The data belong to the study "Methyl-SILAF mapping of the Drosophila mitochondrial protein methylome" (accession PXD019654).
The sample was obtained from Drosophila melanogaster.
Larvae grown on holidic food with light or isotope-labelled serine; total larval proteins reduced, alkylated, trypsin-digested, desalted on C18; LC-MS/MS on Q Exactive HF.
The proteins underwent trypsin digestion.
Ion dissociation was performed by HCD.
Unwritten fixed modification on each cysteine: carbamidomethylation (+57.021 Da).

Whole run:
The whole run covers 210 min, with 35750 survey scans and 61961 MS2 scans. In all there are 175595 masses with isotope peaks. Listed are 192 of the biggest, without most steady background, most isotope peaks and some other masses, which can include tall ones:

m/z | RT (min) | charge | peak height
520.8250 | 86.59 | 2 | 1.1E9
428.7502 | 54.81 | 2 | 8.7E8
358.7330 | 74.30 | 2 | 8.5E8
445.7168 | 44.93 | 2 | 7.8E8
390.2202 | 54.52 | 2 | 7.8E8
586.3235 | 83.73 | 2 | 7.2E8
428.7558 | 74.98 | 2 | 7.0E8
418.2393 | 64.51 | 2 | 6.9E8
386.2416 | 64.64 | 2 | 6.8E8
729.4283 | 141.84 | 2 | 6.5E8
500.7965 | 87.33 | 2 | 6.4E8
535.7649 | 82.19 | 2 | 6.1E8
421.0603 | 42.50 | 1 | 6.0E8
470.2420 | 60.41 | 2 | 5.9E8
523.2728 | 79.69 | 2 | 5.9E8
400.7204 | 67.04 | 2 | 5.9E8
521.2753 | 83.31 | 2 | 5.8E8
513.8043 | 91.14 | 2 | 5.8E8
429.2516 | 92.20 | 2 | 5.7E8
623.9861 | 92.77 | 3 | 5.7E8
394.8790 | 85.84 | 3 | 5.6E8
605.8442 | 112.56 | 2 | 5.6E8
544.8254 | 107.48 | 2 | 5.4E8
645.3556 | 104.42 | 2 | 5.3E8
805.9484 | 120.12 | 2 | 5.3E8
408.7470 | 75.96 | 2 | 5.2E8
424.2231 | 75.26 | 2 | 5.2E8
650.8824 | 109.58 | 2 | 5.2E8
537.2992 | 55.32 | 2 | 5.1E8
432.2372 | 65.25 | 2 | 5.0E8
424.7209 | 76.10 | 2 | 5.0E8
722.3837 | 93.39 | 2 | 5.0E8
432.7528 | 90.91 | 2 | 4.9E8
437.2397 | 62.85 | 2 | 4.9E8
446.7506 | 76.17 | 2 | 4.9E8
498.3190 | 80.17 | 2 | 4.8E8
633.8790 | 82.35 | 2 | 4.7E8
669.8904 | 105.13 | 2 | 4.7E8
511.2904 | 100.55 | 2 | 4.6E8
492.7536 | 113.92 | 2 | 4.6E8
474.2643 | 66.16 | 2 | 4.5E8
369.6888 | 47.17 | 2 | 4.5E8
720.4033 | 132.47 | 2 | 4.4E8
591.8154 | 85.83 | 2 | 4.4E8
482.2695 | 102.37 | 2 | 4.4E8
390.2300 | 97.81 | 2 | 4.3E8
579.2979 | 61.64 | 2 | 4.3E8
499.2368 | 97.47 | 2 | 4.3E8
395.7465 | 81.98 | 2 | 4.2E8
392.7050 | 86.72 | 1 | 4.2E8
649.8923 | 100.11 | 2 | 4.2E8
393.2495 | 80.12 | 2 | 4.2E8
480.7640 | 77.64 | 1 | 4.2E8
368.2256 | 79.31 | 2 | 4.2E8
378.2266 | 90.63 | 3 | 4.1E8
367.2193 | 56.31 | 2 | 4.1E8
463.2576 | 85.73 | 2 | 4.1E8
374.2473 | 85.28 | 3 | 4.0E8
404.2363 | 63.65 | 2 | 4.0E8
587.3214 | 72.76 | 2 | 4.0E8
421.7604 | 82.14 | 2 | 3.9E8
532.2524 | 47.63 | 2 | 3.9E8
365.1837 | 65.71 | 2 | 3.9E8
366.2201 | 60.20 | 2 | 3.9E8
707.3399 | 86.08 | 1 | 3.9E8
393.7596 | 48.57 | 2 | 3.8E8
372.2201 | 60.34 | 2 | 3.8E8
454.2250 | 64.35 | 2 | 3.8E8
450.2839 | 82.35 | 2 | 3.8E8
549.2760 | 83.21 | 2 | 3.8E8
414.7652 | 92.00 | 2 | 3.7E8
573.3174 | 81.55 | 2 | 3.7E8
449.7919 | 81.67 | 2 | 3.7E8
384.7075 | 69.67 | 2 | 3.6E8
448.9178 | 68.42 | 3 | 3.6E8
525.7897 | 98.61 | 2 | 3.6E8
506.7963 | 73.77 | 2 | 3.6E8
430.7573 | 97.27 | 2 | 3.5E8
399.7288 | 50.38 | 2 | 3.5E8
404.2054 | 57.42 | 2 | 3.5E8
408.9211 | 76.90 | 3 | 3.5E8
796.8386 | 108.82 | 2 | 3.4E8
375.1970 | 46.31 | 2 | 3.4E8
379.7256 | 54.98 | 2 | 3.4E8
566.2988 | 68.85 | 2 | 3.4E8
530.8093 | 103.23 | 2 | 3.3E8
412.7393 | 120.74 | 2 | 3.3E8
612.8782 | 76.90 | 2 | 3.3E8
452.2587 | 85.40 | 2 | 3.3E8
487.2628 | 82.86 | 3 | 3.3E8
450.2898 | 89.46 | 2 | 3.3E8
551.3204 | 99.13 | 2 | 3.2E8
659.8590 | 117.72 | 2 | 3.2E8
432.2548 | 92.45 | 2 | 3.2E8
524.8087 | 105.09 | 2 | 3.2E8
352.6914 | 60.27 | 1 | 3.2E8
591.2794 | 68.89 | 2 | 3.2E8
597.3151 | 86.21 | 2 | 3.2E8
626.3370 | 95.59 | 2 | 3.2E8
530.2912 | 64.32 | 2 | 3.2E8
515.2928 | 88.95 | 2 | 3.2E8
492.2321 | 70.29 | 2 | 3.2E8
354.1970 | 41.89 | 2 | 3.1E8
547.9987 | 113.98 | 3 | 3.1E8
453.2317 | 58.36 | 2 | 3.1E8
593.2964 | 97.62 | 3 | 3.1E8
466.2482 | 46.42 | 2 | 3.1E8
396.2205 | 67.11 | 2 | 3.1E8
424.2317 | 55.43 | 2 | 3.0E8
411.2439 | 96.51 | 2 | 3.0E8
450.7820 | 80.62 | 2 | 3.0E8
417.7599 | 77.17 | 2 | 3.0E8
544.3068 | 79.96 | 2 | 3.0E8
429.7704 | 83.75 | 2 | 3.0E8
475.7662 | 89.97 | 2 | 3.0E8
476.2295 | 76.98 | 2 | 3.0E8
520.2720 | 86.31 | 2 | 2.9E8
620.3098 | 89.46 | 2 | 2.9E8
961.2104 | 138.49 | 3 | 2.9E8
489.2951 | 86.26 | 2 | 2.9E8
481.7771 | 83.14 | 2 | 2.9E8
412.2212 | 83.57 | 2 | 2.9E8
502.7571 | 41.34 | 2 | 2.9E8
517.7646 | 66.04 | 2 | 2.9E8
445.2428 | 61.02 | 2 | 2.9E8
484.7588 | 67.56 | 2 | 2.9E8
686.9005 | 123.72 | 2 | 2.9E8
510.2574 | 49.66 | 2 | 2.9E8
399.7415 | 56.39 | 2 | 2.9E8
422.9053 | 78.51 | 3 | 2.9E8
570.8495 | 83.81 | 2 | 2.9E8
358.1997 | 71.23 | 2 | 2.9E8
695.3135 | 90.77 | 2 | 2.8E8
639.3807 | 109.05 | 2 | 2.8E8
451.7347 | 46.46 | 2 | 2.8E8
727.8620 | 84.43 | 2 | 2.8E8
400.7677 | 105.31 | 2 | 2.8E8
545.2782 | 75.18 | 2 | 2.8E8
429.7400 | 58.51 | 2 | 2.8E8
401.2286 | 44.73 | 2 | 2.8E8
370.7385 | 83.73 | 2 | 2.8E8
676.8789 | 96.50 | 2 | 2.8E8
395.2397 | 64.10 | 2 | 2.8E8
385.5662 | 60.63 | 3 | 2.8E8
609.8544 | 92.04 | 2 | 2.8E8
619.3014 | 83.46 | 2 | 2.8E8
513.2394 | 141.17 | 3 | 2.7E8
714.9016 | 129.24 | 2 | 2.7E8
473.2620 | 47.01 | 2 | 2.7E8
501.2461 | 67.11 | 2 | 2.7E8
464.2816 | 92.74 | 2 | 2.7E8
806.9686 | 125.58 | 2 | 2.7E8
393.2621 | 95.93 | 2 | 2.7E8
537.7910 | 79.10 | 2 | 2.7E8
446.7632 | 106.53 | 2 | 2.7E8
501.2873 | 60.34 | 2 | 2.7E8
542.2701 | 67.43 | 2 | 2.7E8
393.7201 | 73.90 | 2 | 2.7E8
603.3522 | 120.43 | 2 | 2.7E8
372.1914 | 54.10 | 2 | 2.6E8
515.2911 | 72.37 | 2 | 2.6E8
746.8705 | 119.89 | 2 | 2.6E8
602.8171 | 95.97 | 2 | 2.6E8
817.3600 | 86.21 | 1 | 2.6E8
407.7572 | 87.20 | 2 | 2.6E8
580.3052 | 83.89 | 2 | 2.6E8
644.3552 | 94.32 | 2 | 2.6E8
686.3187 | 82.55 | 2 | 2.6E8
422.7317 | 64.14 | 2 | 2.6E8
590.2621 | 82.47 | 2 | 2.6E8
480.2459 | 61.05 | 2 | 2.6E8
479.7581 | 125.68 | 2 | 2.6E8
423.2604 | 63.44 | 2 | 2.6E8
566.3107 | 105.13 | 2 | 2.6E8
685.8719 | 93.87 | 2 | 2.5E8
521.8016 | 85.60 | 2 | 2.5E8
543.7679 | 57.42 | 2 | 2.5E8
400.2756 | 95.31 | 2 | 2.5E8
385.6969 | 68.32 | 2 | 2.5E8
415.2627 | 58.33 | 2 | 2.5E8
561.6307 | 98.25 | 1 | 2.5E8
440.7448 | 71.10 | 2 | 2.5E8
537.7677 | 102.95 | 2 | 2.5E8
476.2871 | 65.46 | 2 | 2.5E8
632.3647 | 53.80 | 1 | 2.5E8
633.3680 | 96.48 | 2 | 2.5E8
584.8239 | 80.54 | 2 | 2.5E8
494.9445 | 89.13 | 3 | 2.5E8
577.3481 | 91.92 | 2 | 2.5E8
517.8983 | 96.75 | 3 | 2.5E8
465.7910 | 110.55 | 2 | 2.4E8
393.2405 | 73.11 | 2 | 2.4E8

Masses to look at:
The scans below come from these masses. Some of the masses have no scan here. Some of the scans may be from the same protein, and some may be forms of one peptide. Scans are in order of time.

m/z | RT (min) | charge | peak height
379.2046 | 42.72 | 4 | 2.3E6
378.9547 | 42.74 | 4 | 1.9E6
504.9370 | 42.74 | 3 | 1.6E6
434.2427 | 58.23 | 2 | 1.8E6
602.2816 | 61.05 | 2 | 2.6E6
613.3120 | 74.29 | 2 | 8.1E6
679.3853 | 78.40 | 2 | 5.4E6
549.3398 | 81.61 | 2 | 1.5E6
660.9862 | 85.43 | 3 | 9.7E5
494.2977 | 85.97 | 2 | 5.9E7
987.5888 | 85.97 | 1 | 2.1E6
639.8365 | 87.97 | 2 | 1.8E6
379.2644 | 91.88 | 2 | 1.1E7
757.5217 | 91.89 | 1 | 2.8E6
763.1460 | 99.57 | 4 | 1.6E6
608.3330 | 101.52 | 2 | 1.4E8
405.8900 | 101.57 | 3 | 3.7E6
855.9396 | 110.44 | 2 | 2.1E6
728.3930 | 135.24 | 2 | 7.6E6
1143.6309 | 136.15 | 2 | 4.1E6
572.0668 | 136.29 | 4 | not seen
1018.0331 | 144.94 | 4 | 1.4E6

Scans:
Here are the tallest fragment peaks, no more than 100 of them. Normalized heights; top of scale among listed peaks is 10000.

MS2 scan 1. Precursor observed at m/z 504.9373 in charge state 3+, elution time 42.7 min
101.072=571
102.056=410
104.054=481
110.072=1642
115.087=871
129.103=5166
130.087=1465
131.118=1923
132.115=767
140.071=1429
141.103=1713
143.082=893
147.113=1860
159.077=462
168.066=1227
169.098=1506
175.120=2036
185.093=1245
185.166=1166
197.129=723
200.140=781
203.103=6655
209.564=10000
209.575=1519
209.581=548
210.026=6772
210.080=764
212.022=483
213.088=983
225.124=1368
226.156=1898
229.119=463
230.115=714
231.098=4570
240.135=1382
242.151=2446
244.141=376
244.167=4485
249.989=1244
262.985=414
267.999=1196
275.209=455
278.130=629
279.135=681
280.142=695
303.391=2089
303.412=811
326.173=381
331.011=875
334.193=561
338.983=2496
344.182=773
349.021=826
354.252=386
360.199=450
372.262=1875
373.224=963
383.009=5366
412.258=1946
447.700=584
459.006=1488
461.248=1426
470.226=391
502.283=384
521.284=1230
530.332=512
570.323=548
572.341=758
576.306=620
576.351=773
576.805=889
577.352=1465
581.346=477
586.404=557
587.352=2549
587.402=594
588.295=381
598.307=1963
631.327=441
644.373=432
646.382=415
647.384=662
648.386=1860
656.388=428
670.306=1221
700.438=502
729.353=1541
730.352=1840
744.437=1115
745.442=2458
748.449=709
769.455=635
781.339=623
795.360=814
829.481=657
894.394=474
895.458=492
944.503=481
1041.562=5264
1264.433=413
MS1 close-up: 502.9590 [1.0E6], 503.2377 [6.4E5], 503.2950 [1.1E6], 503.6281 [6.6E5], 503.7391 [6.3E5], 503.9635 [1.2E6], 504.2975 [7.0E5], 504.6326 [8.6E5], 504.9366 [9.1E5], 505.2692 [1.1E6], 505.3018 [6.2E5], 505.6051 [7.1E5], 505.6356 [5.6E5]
Fragment ions: y1 +K (147.11); y2 +K (275.21); y3 +P (372.26); y5 +AE (572.34); y6 +K (700.44); y7 +E (829.48); y8 +D (944.50); y9 +P (1041.56); y9^2 (521.28); b2 +TE (231.10); b3 +I (344.18); y1-18 (129.10); y1-17 (130.09); y3-18 (354.25); y4-18^2 (242.15); y10-18^2 (576.31); y10-17^2 (576.81); b2-18 (213.09); b3-18 (326.17); b7-18 (795.36); a2 (203.10); int. PDEK (470.23); int. PDEKAE (670.31); immonium Q (101.07); immonium E (102.06)
Best match: TEIQPDEKAEPKK (99%)
Protein: ATP synthase subunit gamma, mitochondrial (ATPsyngamma, O01666)

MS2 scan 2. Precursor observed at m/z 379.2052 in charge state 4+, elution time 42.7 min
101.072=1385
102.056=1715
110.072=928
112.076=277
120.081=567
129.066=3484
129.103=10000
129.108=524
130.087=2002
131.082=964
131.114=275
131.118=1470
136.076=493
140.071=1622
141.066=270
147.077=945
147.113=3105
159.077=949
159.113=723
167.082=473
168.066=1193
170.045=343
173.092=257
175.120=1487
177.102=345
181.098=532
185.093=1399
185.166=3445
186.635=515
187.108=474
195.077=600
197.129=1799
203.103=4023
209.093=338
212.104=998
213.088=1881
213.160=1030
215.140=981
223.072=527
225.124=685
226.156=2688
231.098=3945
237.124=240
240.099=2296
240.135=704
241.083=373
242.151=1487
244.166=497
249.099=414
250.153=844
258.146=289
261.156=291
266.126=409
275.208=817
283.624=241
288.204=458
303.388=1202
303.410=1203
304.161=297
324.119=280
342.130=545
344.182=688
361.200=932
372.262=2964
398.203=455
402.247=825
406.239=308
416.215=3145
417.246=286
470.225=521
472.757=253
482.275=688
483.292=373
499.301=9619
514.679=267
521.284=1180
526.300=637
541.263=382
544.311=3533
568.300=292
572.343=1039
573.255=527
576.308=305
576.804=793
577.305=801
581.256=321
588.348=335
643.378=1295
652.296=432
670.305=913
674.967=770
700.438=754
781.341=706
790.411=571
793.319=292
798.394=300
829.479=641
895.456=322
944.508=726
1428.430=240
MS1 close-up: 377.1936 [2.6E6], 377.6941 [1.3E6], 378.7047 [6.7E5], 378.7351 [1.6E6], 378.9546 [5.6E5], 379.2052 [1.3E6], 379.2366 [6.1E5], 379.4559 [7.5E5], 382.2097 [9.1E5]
Fragment ions: y1 +K (147.11); y2 +K (275.21); y3 +P (372.26); y3^2 (186.64); y5 +AE (572.34); y6 +K (700.44); y7 +E (829.48); y8 +D (944.51); y8^2 (472.76); y9^2 +P (521.28); b2 +TE (231.10); b3 +I (344.18); y1-18 (129.10); y1-17 (130.09); y4-18 (483.29); y4-18^2 (242.15); y7-18^2 (406.24); y10-18^2 (576.31); y10-17^2 (576.80); b2-18 (213.09); a2 (203.10); int. PDE-18 (324.12); int. PDE (342.13); int. PDEK (470.23); int. PDEKA (541.26); int. PDEKAE (670.31); immonium Q (101.07); immonium E (102.06); y10-17^2 M+1 (577.31)
Best match: TEIQPDEKAEPKK selected as M+1 (99%)
Protein: ATP synthase subunit gamma, mitochondrial (ATPsyngamma, O01666)

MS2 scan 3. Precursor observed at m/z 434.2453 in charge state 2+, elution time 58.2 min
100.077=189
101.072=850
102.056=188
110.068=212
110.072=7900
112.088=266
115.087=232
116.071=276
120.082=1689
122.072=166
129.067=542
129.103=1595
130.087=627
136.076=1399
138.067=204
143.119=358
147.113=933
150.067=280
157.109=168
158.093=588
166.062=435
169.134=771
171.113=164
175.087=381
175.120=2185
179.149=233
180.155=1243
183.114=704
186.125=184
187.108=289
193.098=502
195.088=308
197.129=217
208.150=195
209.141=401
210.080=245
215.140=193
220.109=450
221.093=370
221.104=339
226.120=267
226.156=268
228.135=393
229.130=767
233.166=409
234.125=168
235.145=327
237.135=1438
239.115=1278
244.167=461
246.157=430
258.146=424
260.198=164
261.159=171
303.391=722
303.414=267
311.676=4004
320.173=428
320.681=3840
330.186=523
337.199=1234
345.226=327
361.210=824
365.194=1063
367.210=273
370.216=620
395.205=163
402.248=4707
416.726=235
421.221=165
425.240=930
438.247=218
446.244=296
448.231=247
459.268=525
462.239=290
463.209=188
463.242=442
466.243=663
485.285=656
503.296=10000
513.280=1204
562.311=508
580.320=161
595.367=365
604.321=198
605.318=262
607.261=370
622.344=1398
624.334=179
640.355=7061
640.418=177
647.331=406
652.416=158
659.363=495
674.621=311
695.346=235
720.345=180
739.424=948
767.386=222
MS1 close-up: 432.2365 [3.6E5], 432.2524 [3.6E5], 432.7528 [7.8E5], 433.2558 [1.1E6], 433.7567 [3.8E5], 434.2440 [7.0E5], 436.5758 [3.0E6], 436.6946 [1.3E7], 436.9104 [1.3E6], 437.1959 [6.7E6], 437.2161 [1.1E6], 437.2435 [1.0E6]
Fragment ions: y1 +R (175.12); y2 +A (246.16); y3 +V (345.23); y4 +G (402.25); y5 +T (503.30); y6 +H (640.36); y6^2 (320.68); y7 +V (739.42); y7^2 (370.22); b2 +GA (129.07); b3 +V (228.14); b4 +H (365.19); b5 +T (466.24); y1-18 (157.11); y1-17 (158.09); y2-17 (229.13); y5-18 (485.29); y6-18 (622.34); y6-18^2 (311.68); y7-18^2 (361.21); b5-18 (448.23); b7-18 (604.32); a2 (101.07); a4 (337.20); a5 (438.25); p-18^2 (425.24); int. AV-28 (143.12); int. AV (171.11); int. VH-28 (209.14); int. HT-18 (221.10); int. VH (237.14); int. HT (239.12); int. TGV (258.15); int. VHTG (395.21); immonium H (110.07); immonium R-17 (112.09)
Best match: GAVHTGVAR (99%)
Protein: ATP synthase subunit gamma, mitochondrial (ATPsyngamma, O01666)

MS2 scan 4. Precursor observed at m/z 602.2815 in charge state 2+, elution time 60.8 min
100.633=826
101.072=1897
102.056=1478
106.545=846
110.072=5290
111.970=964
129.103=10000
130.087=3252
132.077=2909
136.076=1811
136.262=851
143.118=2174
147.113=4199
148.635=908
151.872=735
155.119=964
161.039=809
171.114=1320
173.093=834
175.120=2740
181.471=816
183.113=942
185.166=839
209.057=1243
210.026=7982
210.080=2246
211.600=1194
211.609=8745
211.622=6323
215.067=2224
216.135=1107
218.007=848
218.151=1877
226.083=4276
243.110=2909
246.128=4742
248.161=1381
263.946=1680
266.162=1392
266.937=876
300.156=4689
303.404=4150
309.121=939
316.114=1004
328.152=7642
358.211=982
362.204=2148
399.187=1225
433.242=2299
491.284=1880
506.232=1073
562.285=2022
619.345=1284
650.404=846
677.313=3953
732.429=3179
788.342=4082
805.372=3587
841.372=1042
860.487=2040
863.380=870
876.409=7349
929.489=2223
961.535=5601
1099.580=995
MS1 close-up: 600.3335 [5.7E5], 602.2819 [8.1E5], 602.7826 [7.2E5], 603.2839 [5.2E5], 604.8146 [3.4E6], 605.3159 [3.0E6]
Fragment ions: y1 +K (147.11); y2 +T (248.16); y3 +N (362.20); y4 +A (433.24); y5 +E (562.29); y6 +D (677.31); y7 +Q (805.37); y8 +A (876.41); b2 +[+27.9949]-GE (215.07); b3 +L (328.15); b4 +A (399.19); y1-18 (129.10); y1-17 (130.09); y7-17 (788.34); a3 (300.16); int. DEA (316.11); immonium Q (101.07); immonium E (102.06)
Best match: [+27.9949]-GELAQDEANTK (90%)
Protein: ATP synthase subunit gamma, mitochondrial (ATPsyngamma, O01666)

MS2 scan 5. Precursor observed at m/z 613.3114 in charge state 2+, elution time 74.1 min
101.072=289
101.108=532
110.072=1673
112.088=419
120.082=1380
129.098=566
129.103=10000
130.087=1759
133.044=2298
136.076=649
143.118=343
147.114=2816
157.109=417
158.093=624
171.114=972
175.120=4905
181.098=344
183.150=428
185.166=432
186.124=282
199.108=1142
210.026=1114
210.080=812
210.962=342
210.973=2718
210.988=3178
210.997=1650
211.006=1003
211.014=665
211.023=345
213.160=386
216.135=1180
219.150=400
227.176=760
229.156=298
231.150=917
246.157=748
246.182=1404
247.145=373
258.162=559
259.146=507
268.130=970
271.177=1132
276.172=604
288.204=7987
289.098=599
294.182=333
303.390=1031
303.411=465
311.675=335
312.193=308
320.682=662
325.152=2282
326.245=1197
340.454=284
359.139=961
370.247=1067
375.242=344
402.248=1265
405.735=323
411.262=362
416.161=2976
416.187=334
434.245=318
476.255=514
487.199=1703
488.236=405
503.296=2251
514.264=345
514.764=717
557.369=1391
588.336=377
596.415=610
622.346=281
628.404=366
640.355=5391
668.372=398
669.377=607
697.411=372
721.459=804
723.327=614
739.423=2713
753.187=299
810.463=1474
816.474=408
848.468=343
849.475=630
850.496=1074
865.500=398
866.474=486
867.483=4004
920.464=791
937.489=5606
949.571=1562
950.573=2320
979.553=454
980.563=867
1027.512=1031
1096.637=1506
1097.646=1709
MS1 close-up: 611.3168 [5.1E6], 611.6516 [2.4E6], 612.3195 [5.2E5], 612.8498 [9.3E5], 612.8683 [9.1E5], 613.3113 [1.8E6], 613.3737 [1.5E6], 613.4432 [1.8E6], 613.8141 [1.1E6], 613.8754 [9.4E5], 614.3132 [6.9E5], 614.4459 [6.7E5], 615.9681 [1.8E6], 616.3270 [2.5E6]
Relative to scan 3, the neutral mass is about 358.13 Da heavier. The peaks in common include that scan's y1, y2, y4, y5, y6, y6^2 and y7. Moved by the same mass: scan 3's b2 to 487.20 (b5 here), b4 to 723.33 (b7 here).
Fragment ions: y1 +R (175.12); y2 +A (246.16); y4 +GV (402.25); y5 +T (503.30); y6 +H (640.36); y6^2 (320.68); y7 +V (739.42); y8 +A (810.46); y8^2 (405.74); y9 +G (867.48); y9^2 (434.25); y10 +C (1027.51); y10^2 (514.26); b2 +[+27.9949]-GL (199.11); b3 +C (359.14); b4 +G (416.16); b5 +A (487.20); b7 +VH (723.33); y1-18 (157.11); y1-17 (158.09); y6-18 (622.35); y6-18^2 (311.68); y9-18 (849.48); b2-18 (181.10); a2 (171.11); int. CGA (289.10); immonium H (110.07); immonium R-17 (112.09); immonium C(cam) (133.04)
Best match: [+27.9949]-GLCGAVHTGVAR (85%) or anything else (15%)
Protein: ATP synthase subunit gamma, mitochondrial (ATPsyngamma, O01666)

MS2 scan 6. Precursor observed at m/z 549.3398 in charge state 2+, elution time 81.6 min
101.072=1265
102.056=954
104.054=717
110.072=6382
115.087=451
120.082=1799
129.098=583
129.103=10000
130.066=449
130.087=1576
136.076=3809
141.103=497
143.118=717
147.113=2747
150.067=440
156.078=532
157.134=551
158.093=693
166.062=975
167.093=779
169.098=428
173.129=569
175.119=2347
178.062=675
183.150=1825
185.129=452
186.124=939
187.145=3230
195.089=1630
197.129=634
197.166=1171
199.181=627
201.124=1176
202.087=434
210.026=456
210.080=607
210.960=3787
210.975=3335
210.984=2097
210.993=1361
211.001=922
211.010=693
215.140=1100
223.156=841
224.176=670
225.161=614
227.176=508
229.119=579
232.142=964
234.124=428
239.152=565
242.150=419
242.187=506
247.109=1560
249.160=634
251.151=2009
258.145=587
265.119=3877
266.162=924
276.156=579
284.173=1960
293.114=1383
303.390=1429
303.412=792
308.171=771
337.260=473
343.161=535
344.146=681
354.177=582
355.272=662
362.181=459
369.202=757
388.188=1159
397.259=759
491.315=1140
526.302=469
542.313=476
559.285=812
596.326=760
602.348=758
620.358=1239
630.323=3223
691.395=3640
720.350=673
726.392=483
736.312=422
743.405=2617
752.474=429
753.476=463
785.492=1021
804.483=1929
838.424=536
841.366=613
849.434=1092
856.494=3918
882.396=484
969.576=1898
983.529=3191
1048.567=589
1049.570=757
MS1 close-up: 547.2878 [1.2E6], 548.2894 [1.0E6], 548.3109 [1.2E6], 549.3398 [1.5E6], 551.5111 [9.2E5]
Fragment ions: y1 +R (175.12); y5 (559.29); y6 +A (630.32); y7 +I (743.41); y8 +L (856.49); y9 +L (969.58); b2 +KL (242.19); b3 +L (355.27); y1-17 (158.09); b2-18 (224.18); b2-17 (225.16); b3-18 (337.26)
Best match: KLLIAVTSD[-18.0106]R (25%) or KLLIAVT[-18.0106]SDR (10%) or KLLIAVTS[-18.0106]DR (5%) or anything else (60%)
The peaks do not settle the modification site.
Protein: ATP synthase subunit gamma, mitochondrial (ATPsyngamma, O01666), if the peptide is right

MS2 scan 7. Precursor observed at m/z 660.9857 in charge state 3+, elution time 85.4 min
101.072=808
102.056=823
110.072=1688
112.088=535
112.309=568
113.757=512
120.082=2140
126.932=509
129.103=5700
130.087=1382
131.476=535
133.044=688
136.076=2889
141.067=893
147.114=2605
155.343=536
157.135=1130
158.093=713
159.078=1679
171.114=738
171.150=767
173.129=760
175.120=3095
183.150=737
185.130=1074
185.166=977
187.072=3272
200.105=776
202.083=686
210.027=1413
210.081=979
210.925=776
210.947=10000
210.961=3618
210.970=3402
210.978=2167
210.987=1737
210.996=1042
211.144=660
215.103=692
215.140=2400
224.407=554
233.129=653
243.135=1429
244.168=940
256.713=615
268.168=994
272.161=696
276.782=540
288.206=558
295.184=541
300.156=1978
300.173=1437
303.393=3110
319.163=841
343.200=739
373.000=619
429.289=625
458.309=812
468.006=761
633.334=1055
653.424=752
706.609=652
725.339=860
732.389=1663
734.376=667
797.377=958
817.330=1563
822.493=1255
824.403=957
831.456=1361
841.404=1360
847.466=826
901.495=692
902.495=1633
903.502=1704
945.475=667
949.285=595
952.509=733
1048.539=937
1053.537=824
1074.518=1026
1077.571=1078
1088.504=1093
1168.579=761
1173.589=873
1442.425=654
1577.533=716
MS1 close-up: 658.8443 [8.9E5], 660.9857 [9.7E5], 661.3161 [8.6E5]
Fragment ions: y1 +K (147.11); y3 +GD (319.16); y6 +FCV (725.34); y7 +V (824.40); y8 +K (952.51); y9 +T (1053.54); y15^2 (841.40); b2 +GE (187.07); b3 +L (300.16); y1-18 (129.10); y1-17 (130.09); y14-17^2 (797.38); a2 (159.08); a3 (272.16); immonium Q (101.07); immonium E (102.06); immonium F (120.08); immonium C(cam) (133.04)
Best match: GELAQDEANTKVFCVGDK (90%)
Protein: ATP synthase subunit gamma, mitochondrial (ATPsyngamma, O01666)

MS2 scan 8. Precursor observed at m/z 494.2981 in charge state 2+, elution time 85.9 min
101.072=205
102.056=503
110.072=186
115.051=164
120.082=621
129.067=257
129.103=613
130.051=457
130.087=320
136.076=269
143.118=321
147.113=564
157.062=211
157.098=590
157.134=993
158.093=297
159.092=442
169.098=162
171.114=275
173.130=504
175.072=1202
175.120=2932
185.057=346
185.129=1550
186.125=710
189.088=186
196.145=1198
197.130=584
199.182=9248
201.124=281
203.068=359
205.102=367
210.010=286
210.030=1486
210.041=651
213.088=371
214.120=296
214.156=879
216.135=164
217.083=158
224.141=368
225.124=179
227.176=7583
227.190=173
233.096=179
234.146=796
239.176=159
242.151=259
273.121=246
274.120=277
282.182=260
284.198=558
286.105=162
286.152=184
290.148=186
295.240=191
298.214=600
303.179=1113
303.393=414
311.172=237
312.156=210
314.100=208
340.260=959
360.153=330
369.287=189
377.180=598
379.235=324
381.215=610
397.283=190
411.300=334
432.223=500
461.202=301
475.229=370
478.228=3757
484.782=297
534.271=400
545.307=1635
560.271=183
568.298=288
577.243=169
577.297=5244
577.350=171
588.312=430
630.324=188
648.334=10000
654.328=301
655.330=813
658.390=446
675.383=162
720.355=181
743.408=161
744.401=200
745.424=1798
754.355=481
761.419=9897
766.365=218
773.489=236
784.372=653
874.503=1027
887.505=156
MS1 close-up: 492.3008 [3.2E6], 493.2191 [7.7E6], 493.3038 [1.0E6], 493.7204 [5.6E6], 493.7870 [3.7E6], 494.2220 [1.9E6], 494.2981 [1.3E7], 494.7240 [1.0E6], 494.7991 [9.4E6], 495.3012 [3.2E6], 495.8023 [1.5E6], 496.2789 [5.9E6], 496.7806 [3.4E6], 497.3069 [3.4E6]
Fragment ions: y1 +R (175.12); y2 +D (290.15); y3 +S (377.18); y4 +T (478.23); y5 +V (577.30); y6 +A (648.33); y7 +I (761.42); y7^2 (381.22); y8 +L (874.50); b2 +LL (227.18); b3 +I (340.26); b4 +A (411.30); y1-17 (158.09); y2-17 (273.12); y3-17 (360.15); y4-17 (461.20); y5-17 (560.27); y6-18 (630.32); y7-18 (743.41); a2 (199.18); int. AV-28 (143.12); int. IA-28 (157.13); int. AV (171.11); int. VT-28 (173.13); int. SD-28 (175.07); int. SD-18 (185.06); int. IA (185.13); int. TS (189.09); int. VT (201.12); int. SD (203.07); int. IAV (284.20); int. LIA (298.21); int. LIAV (397.28)
Best match: LLIAVTSDR (99%)
Protein: ATP synthase subunit gamma, mitochondrial (ATPsyngamma, O01666)

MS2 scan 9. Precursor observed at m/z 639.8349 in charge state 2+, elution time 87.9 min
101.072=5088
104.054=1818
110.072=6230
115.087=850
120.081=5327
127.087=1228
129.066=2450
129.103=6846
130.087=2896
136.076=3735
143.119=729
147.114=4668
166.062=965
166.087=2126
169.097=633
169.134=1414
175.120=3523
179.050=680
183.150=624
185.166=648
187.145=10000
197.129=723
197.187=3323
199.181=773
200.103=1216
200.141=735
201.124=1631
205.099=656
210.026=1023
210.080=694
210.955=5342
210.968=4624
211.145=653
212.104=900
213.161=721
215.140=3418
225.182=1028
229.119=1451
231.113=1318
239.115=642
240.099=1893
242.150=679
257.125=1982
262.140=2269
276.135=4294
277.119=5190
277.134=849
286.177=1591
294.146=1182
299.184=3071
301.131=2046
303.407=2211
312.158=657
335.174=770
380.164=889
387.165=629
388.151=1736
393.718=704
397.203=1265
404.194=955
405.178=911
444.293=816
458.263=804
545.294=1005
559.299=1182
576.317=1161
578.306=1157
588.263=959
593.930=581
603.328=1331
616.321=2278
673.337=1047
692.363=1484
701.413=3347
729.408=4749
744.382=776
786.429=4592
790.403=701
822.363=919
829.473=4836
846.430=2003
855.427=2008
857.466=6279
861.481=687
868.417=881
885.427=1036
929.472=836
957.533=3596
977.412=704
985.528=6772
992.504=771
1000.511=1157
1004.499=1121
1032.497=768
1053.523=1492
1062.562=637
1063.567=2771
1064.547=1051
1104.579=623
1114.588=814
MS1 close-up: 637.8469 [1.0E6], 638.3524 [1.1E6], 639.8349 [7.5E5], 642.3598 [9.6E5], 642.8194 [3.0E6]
Fragment ions: y1 +F (166.09); y2 +Q (294.15); b3 +AAR (299.18); b5 +PY (559.30); b6 +G (616.32); b7 +I (729.41); b8 +G (786.43); b8^2 (393.72); b9 +A (857.47); b10 +Q (985.53); y2-18 (276.14); y2-17 (277.12); y3-18 (404.19); y3-17 (405.18); a2 (115.09); a7 (701.41); a9 (829.47); a10 (957.53); int. IGA (242.15); int. GAQ (257.13); immonium Q (101.07); immonium F (120.08); immonium Y (136.08)
Best match: AARPYGIGAQQF (99%)
Protein: ATP synthase subunit gamma, mitochondrial (ATPsyngamma, O01666)

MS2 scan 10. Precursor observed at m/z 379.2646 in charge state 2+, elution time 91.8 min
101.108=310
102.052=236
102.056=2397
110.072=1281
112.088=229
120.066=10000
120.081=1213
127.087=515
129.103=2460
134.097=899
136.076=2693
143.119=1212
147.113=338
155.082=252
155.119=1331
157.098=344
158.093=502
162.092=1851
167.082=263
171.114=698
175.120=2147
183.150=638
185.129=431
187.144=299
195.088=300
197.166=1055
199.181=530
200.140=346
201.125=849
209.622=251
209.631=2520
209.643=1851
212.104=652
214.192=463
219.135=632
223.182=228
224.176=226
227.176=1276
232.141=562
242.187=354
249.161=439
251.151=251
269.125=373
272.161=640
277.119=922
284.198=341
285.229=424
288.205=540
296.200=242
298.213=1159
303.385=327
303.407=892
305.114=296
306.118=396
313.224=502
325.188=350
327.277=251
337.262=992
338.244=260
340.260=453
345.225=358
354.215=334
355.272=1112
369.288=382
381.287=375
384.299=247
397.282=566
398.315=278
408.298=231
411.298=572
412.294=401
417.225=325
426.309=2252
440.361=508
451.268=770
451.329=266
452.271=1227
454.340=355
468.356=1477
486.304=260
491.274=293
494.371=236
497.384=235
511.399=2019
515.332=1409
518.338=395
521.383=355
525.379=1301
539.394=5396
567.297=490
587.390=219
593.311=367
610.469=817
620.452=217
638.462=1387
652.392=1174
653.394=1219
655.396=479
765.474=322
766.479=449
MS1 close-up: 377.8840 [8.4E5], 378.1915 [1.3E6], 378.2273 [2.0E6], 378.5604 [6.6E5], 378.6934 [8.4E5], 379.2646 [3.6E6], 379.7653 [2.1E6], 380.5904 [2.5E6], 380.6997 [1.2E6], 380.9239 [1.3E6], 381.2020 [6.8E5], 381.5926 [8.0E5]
Fragment ions: y1 +T (120.07); y2 +V (219.14); b2 +KL (242.19); b3 +L (355.27); b4 +I (468.36); b5 +A (539.39); b6 +V (638.46); y1-18 (102.06); y2-18 (201.13); y3-18 (272.16); b2-18 (224.18); b3-18 (337.26); b3-17 (338.24); b4-17 (451.33); b5-18 (521.38); b6-18 (620.45); a1 (101.11); a2 (214.19); a3 (327.28); a4 (440.36); a5 (511.40); a6 (610.47); int. IAV (284.20); int. LIA (298.21); int. LLI (340.26); int. LIAV (397.28); int. LLIA (411.30)
Best match: KLLIAVT (95%)
Protein: ATP synthase subunit gamma, mitochondrial (ATPsyngamma, O01666)

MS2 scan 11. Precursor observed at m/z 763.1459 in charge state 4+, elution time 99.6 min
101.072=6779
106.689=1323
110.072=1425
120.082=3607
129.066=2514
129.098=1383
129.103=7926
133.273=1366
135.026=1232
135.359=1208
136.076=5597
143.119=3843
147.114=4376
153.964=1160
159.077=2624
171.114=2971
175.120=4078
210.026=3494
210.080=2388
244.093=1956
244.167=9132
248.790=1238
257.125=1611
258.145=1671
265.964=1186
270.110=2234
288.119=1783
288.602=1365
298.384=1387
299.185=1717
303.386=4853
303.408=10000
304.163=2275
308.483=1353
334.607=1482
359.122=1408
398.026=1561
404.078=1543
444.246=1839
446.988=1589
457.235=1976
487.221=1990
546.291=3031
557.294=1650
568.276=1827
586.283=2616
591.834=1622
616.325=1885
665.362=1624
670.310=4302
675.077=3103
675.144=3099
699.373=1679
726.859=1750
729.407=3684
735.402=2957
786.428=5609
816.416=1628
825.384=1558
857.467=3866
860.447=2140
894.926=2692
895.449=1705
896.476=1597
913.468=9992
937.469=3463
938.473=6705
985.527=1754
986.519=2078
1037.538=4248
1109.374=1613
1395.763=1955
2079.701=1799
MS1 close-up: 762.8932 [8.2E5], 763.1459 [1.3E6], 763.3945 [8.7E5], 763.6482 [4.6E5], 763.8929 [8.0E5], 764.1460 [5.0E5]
Fragment ions: y1 +K (147.11); y2 +P (244.17); y4 +AE (444.25); y7 +DEK (816.42); y8 +P (913.47); y8^2 (457.24); b3 +AAR (299.19); b6 +PYG (616.33); b7 +I (729.41); b8 +G (786.43); b9 +A (857.47); b10 +Q (985.53); b11^2 +Q (557.29); y1-18 (129.10); y8-18 (895.45); int. GAQ (257.13); int. PDEKAE (670.31); immonium Q (101.07); immonium F (120.08); immonium Y (136.08)
Best match: AARPYGIGAQQFFEKTEIQPDEKAEPK selected as M+1 (85%) or anything else (15%)
Protein: ATP synthase subunit gamma, mitochondrial (ATPsyngamma, O01666)

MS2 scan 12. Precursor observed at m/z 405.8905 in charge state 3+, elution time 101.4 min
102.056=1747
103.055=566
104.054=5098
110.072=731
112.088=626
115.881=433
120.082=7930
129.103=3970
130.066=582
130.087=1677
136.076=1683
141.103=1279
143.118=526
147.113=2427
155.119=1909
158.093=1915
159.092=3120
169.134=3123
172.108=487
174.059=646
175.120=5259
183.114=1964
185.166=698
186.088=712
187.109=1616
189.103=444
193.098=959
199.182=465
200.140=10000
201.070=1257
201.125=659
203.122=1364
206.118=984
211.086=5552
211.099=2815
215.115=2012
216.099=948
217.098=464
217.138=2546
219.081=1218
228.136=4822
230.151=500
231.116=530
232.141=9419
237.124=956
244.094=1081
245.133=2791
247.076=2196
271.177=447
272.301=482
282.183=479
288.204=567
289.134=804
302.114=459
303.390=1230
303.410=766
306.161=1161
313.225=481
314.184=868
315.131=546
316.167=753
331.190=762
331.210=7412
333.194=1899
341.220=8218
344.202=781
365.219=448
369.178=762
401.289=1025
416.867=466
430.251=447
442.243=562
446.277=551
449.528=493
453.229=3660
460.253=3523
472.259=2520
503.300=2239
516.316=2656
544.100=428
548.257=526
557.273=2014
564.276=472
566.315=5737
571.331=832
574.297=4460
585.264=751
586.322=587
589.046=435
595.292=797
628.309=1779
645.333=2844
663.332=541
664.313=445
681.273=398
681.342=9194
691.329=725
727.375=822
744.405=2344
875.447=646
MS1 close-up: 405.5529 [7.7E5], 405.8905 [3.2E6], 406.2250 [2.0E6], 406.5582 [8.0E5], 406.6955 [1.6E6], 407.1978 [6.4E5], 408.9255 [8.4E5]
Fragment ions: y1 +R (175.12); y2 +G (232.14); y3 +V (331.21); y4 +E (460.25); y5 +N (574.30); y6 +A (645.33); y7 +V (744.41); y8 +M (875.45); b2 +NI (228.14); b3 +L (341.22); b4 +M (472.26); b5 +V (571.33); y1-17 (158.09); y2-17 (215.12); y3-17 (314.18); y4-18 (442.24); y5-17 (557.27); y6-17 (628.31); y7-17 (727.38); a2 (200.14); a3 (313.23); int. AN (186.09); int. MV-28 (203.12); int. NE-28 (216.10); int. LM-28 (217.14); int. MV (231.12); int. NE (244.09); int. LM (245.13); int. ANE (315.13); int. LMV (344.20); immonium E (102.06); immonium M (104.05); immonium R-17 (112.09)
Best match: NILMVANEVGR (99%)
Protein: ATP synthase subunit gamma, mitochondrial (ATPsyngamma, O01666)

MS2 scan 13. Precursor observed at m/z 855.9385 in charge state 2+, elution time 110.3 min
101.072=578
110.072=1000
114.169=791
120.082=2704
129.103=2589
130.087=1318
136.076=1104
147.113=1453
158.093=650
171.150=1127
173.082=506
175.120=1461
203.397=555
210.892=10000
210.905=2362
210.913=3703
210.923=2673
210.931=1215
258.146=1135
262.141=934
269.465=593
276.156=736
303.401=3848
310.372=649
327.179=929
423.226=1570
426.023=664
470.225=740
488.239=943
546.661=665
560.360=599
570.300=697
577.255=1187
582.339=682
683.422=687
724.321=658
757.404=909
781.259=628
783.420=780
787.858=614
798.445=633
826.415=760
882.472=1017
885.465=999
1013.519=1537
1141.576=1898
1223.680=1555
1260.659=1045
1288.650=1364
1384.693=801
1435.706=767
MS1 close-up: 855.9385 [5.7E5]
Fragment ions: y1 +K (147.11); y2 +E (276.16); y3 +F (423.23); y4 +F (570.30); y6 +QQ (826.42); y12 (1384.69); b3 +[+27.9949]-AAR (327.18); b7 (757.40); b9 +GA (885.47); b10 +Q (1013.52); b11 +Q (1141.58); b12 +F (1288.65); b13 +F (1435.71); y1-18 (129.10); y1-17 (130.09); y2-18 (258.15); a12 (1260.66); immonium Q (101.07); immonium F (120.08); immonium Y (136.08)
Best match: [+27.9949]-AARPYGIGAQQFFEK (70%) or anything else (30%)
Protein: ATP synthase subunit gamma, mitochondrial (ATPsyngamma, O01666), if the peptide is right

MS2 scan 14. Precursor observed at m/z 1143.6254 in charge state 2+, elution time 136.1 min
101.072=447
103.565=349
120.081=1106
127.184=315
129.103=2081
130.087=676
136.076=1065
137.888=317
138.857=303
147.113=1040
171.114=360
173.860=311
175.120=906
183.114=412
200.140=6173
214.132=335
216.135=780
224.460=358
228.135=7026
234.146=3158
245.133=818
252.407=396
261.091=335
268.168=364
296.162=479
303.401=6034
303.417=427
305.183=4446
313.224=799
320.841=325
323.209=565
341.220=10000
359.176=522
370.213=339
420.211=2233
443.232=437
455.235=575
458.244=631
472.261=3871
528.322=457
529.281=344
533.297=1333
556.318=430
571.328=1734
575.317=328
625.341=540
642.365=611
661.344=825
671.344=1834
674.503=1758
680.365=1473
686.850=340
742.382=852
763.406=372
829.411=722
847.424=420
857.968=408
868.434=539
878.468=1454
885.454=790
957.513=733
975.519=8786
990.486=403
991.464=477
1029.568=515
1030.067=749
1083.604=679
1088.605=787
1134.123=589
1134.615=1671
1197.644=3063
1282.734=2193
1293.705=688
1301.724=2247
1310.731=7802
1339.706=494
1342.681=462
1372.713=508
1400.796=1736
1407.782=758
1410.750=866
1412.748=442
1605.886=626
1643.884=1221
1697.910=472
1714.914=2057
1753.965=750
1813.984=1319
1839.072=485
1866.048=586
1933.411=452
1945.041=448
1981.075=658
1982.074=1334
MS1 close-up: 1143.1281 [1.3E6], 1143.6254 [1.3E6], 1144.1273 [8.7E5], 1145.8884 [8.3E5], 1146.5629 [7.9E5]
Fragment ions: y1 +K (147.11); y2 +S (234.15); y3 +A (305.18); y4 +D (420.21); y5 +L (533.30); y6 +F (680.37); y8 +PT (878.47); y9 +P (975.52); y10 +L (1088.61); y12 +GR (1301.72); y13 +V (1400.80); y15 +NE (1643.88); y16 +A (1714.91); y16^2 (857.97); y17 +V (1813.98); y18 +M (1945.04); y19^2 +L (1029.57); b2 +NI (228.14); b3 +L (341.22); b4 +M (472.26); b5 +V (571.33); b6 +A (642.37); b8 +NE (885.45); b11 +VGR (1197.64); b12 +L (1310.73); b13 +P (1407.78); b15 +PT (1605.89); b17 +FL (1866.05); b18 +D (1981.08); y1-18 (129.10); y1-17 (130.09); y2-18 (216.14); y7-18 (763.41); y9-18 (957.51); b3-18 (323.21); b4-17 (455.24); b6-17 (625.34); b8-17 (868.43); b12-17 (1293.71); a2 (200.14); a3 (313.22); a12 (1282.73); p-18^2 (1134.12); p-17^2 (1134.62); int. VA (171.11); int. GR (214.13); int. LM (245.13); int. PPT (296.16); int. PPTF (443.23); int. PPTFL (556.32); int. PPTFLD (671.34); immonium F (120.08); y19^2 M+1 (1030.07); b18 M+1 (1982.07)
Best match: NILMVANEVGRLPPTFLDASK selected as M+1 (99%)
Protein: ATP synthase subunit gamma, mitochondrial (ATPsyngamma, O01666)

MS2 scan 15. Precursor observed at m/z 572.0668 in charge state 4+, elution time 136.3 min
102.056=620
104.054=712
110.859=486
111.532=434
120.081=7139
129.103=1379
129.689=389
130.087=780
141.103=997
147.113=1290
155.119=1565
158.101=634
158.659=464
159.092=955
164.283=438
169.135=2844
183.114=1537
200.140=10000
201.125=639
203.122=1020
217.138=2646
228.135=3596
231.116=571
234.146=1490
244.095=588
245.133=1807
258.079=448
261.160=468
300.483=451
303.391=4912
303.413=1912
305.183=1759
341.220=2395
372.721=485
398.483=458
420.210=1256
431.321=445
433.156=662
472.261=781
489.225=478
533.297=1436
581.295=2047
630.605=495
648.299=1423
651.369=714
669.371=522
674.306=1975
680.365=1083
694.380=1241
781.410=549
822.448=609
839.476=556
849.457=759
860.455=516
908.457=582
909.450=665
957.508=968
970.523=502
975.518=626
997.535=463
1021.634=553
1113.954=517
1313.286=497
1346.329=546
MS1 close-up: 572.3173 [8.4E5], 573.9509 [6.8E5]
Compared with scan 12, the neutral mass is about 1069.59 Da heavier. Recurring here: that scan's b2, b3 and b4.
Fragment ions: y1 +K (147.11); y2 +S (234.15); y3 +A (305.18); y4 +D (420.21); y5 +L (533.30); y6 +F (680.37); y7 +T (781.41); y9 +PP (975.52); y12^2 +GRL (651.37); y15^2 +NEV (822.45); b2 +NI (228.14); b3 +L (341.22); b4 +M (472.26); y1-18 (129.10); y1-17 (130.09); y8-18 (860.46); y9-18 (957.51); y16-17^2 (849.46); a2 (200.14); int. MV-28 (203.12); int. LM-28 (217.14); int. MV (231.12); int. NE (244.10); int. LM (245.13); int. FL (261.16); immonium E (102.06); immonium M (104.05); immonium F (120.08)
Best match: NILMVANEVGRLPPTFLDASK (99%)
Protein: ATP synthase subunit gamma, mitochondrial (ATPsyngamma, O01666)

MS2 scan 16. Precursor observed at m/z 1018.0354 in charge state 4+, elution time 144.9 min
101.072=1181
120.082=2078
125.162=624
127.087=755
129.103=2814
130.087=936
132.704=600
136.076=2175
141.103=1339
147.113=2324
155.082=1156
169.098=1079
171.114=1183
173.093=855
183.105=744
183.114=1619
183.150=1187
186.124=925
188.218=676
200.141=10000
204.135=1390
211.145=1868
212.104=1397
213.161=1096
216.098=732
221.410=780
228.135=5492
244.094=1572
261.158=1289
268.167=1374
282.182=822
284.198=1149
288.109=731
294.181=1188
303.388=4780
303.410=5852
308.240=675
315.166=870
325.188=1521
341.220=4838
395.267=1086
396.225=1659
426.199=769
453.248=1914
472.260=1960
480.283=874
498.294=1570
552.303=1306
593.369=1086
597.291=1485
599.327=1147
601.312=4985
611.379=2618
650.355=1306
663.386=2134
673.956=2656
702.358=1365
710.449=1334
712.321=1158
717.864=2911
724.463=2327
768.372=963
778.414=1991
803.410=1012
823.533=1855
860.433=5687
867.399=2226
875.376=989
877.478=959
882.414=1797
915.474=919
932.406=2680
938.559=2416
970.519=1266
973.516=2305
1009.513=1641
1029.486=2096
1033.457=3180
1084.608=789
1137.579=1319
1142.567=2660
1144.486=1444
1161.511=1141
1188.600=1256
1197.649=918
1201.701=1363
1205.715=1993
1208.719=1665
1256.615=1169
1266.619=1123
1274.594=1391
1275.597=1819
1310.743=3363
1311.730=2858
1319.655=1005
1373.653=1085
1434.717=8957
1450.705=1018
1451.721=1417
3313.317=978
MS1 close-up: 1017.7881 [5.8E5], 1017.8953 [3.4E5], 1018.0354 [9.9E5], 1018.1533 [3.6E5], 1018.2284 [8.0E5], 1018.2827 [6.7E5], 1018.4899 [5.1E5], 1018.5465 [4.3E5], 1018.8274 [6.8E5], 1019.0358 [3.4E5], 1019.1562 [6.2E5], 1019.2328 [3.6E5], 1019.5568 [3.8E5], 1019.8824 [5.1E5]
Fragment ions: y1 +K (147.11); y2 +G (204.14); y5 +YTE (597.29); y6 +D (712.32); y7 +Y (875.38); y8 +G (932.41); y9 +T (1033.46); y10 +Q (1161.51); y11 +L (1274.59); y12 +V (1373.65); y27^3 (1009.51); b2 +NI (228.14); b3 +L (341.22); b4 +M (472.26); b11 (1197.65); b11^2 (599.33); b12 +L (1310.74); y1-18 (129.10); y1-17 (130.09); y2-18 (186.12); y3-18 (315.17); y10-17 (1144.49); a2 (200.14); immonium Q (101.07); immonium F (120.08); immonium Y (136.08); y11 M+1 (1275.60)
Best match: NILMVANEVGRLPPTFLDASKIANEVLQTGYDYTEGK selected as M+2 (85%) or anything else (15%)
Protein: ATP synthase subunit gamma, mitochondrial (ATPsyngamma, O01666)

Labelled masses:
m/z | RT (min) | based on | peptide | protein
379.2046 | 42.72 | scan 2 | TEIQPDEKAEPKK selected as M+1 | ATPsyngamma
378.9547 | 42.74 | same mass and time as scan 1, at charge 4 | TEIQPDEKAEPKK | ATPsyngamma
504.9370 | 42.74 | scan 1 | TEIQPDEKAEPKK | ATPsyngamma
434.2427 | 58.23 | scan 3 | GAVHTGVAR | ATPsyngamma
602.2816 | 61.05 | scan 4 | [+27.9949]-GELAQDEANTK | ATPsyngamma
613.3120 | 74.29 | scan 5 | [+27.9949]-GLCGAVHTGVAR | ATPsyngamma
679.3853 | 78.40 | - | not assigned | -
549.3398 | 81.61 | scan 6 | KLLIAVTSD[-18.0106]R (only a guess) | ATPsyngamma, if the peptide is right
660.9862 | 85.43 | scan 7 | GELAQDEANTKVFCVGDK | ATPsyngamma
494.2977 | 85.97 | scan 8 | LLIAVTSDR | ATPsyngamma
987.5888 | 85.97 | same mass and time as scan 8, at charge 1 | LLIAVTSDR | ATPsyngamma
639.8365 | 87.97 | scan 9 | AARPYGIGAQQF | ATPsyngamma
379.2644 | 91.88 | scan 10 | KLLIAVT | ATPsyngamma
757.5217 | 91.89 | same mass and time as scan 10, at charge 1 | KLLIAVT | ATPsyngamma
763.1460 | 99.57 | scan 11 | AARPYGIGAQQFFEKTEIQPDEKAEPK selected as M+1 | ATPsyngamma
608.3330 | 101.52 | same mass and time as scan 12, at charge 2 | NILMVANEVGR | ATPsyngamma
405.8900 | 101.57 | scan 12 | NILMVANEVGR | ATPsyngamma
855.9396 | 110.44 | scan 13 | [+27.9949]-AARPYGIGAQQFFEK (uncertain) | ATPsyngamma, if the peptide is right
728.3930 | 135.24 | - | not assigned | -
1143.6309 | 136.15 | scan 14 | NILMVANEVGRLPPTFLDASK selected as M+1 | ATPsyngamma
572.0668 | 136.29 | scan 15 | NILMVANEVGRLPPTFLDASK | ATPsyngamma
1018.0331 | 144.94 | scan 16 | NILMVANEVGRLPPTFLDASKIANEVLQTGYDYTEGK selected as M+2 | ATPsyngamma

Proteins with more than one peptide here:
- Scans 1, 2, 3, 4, 5, 7, 8, 9, 10, 11, 12, 14, 15 and 16: 12 peptides of ATP synthase subunit gamma, mitochondrial (ATPsyngamma, O01666). These scans cover residues 66-114, 118-135 and 147-183 of its 297 residues. Scans 6 and 13 may belong here too.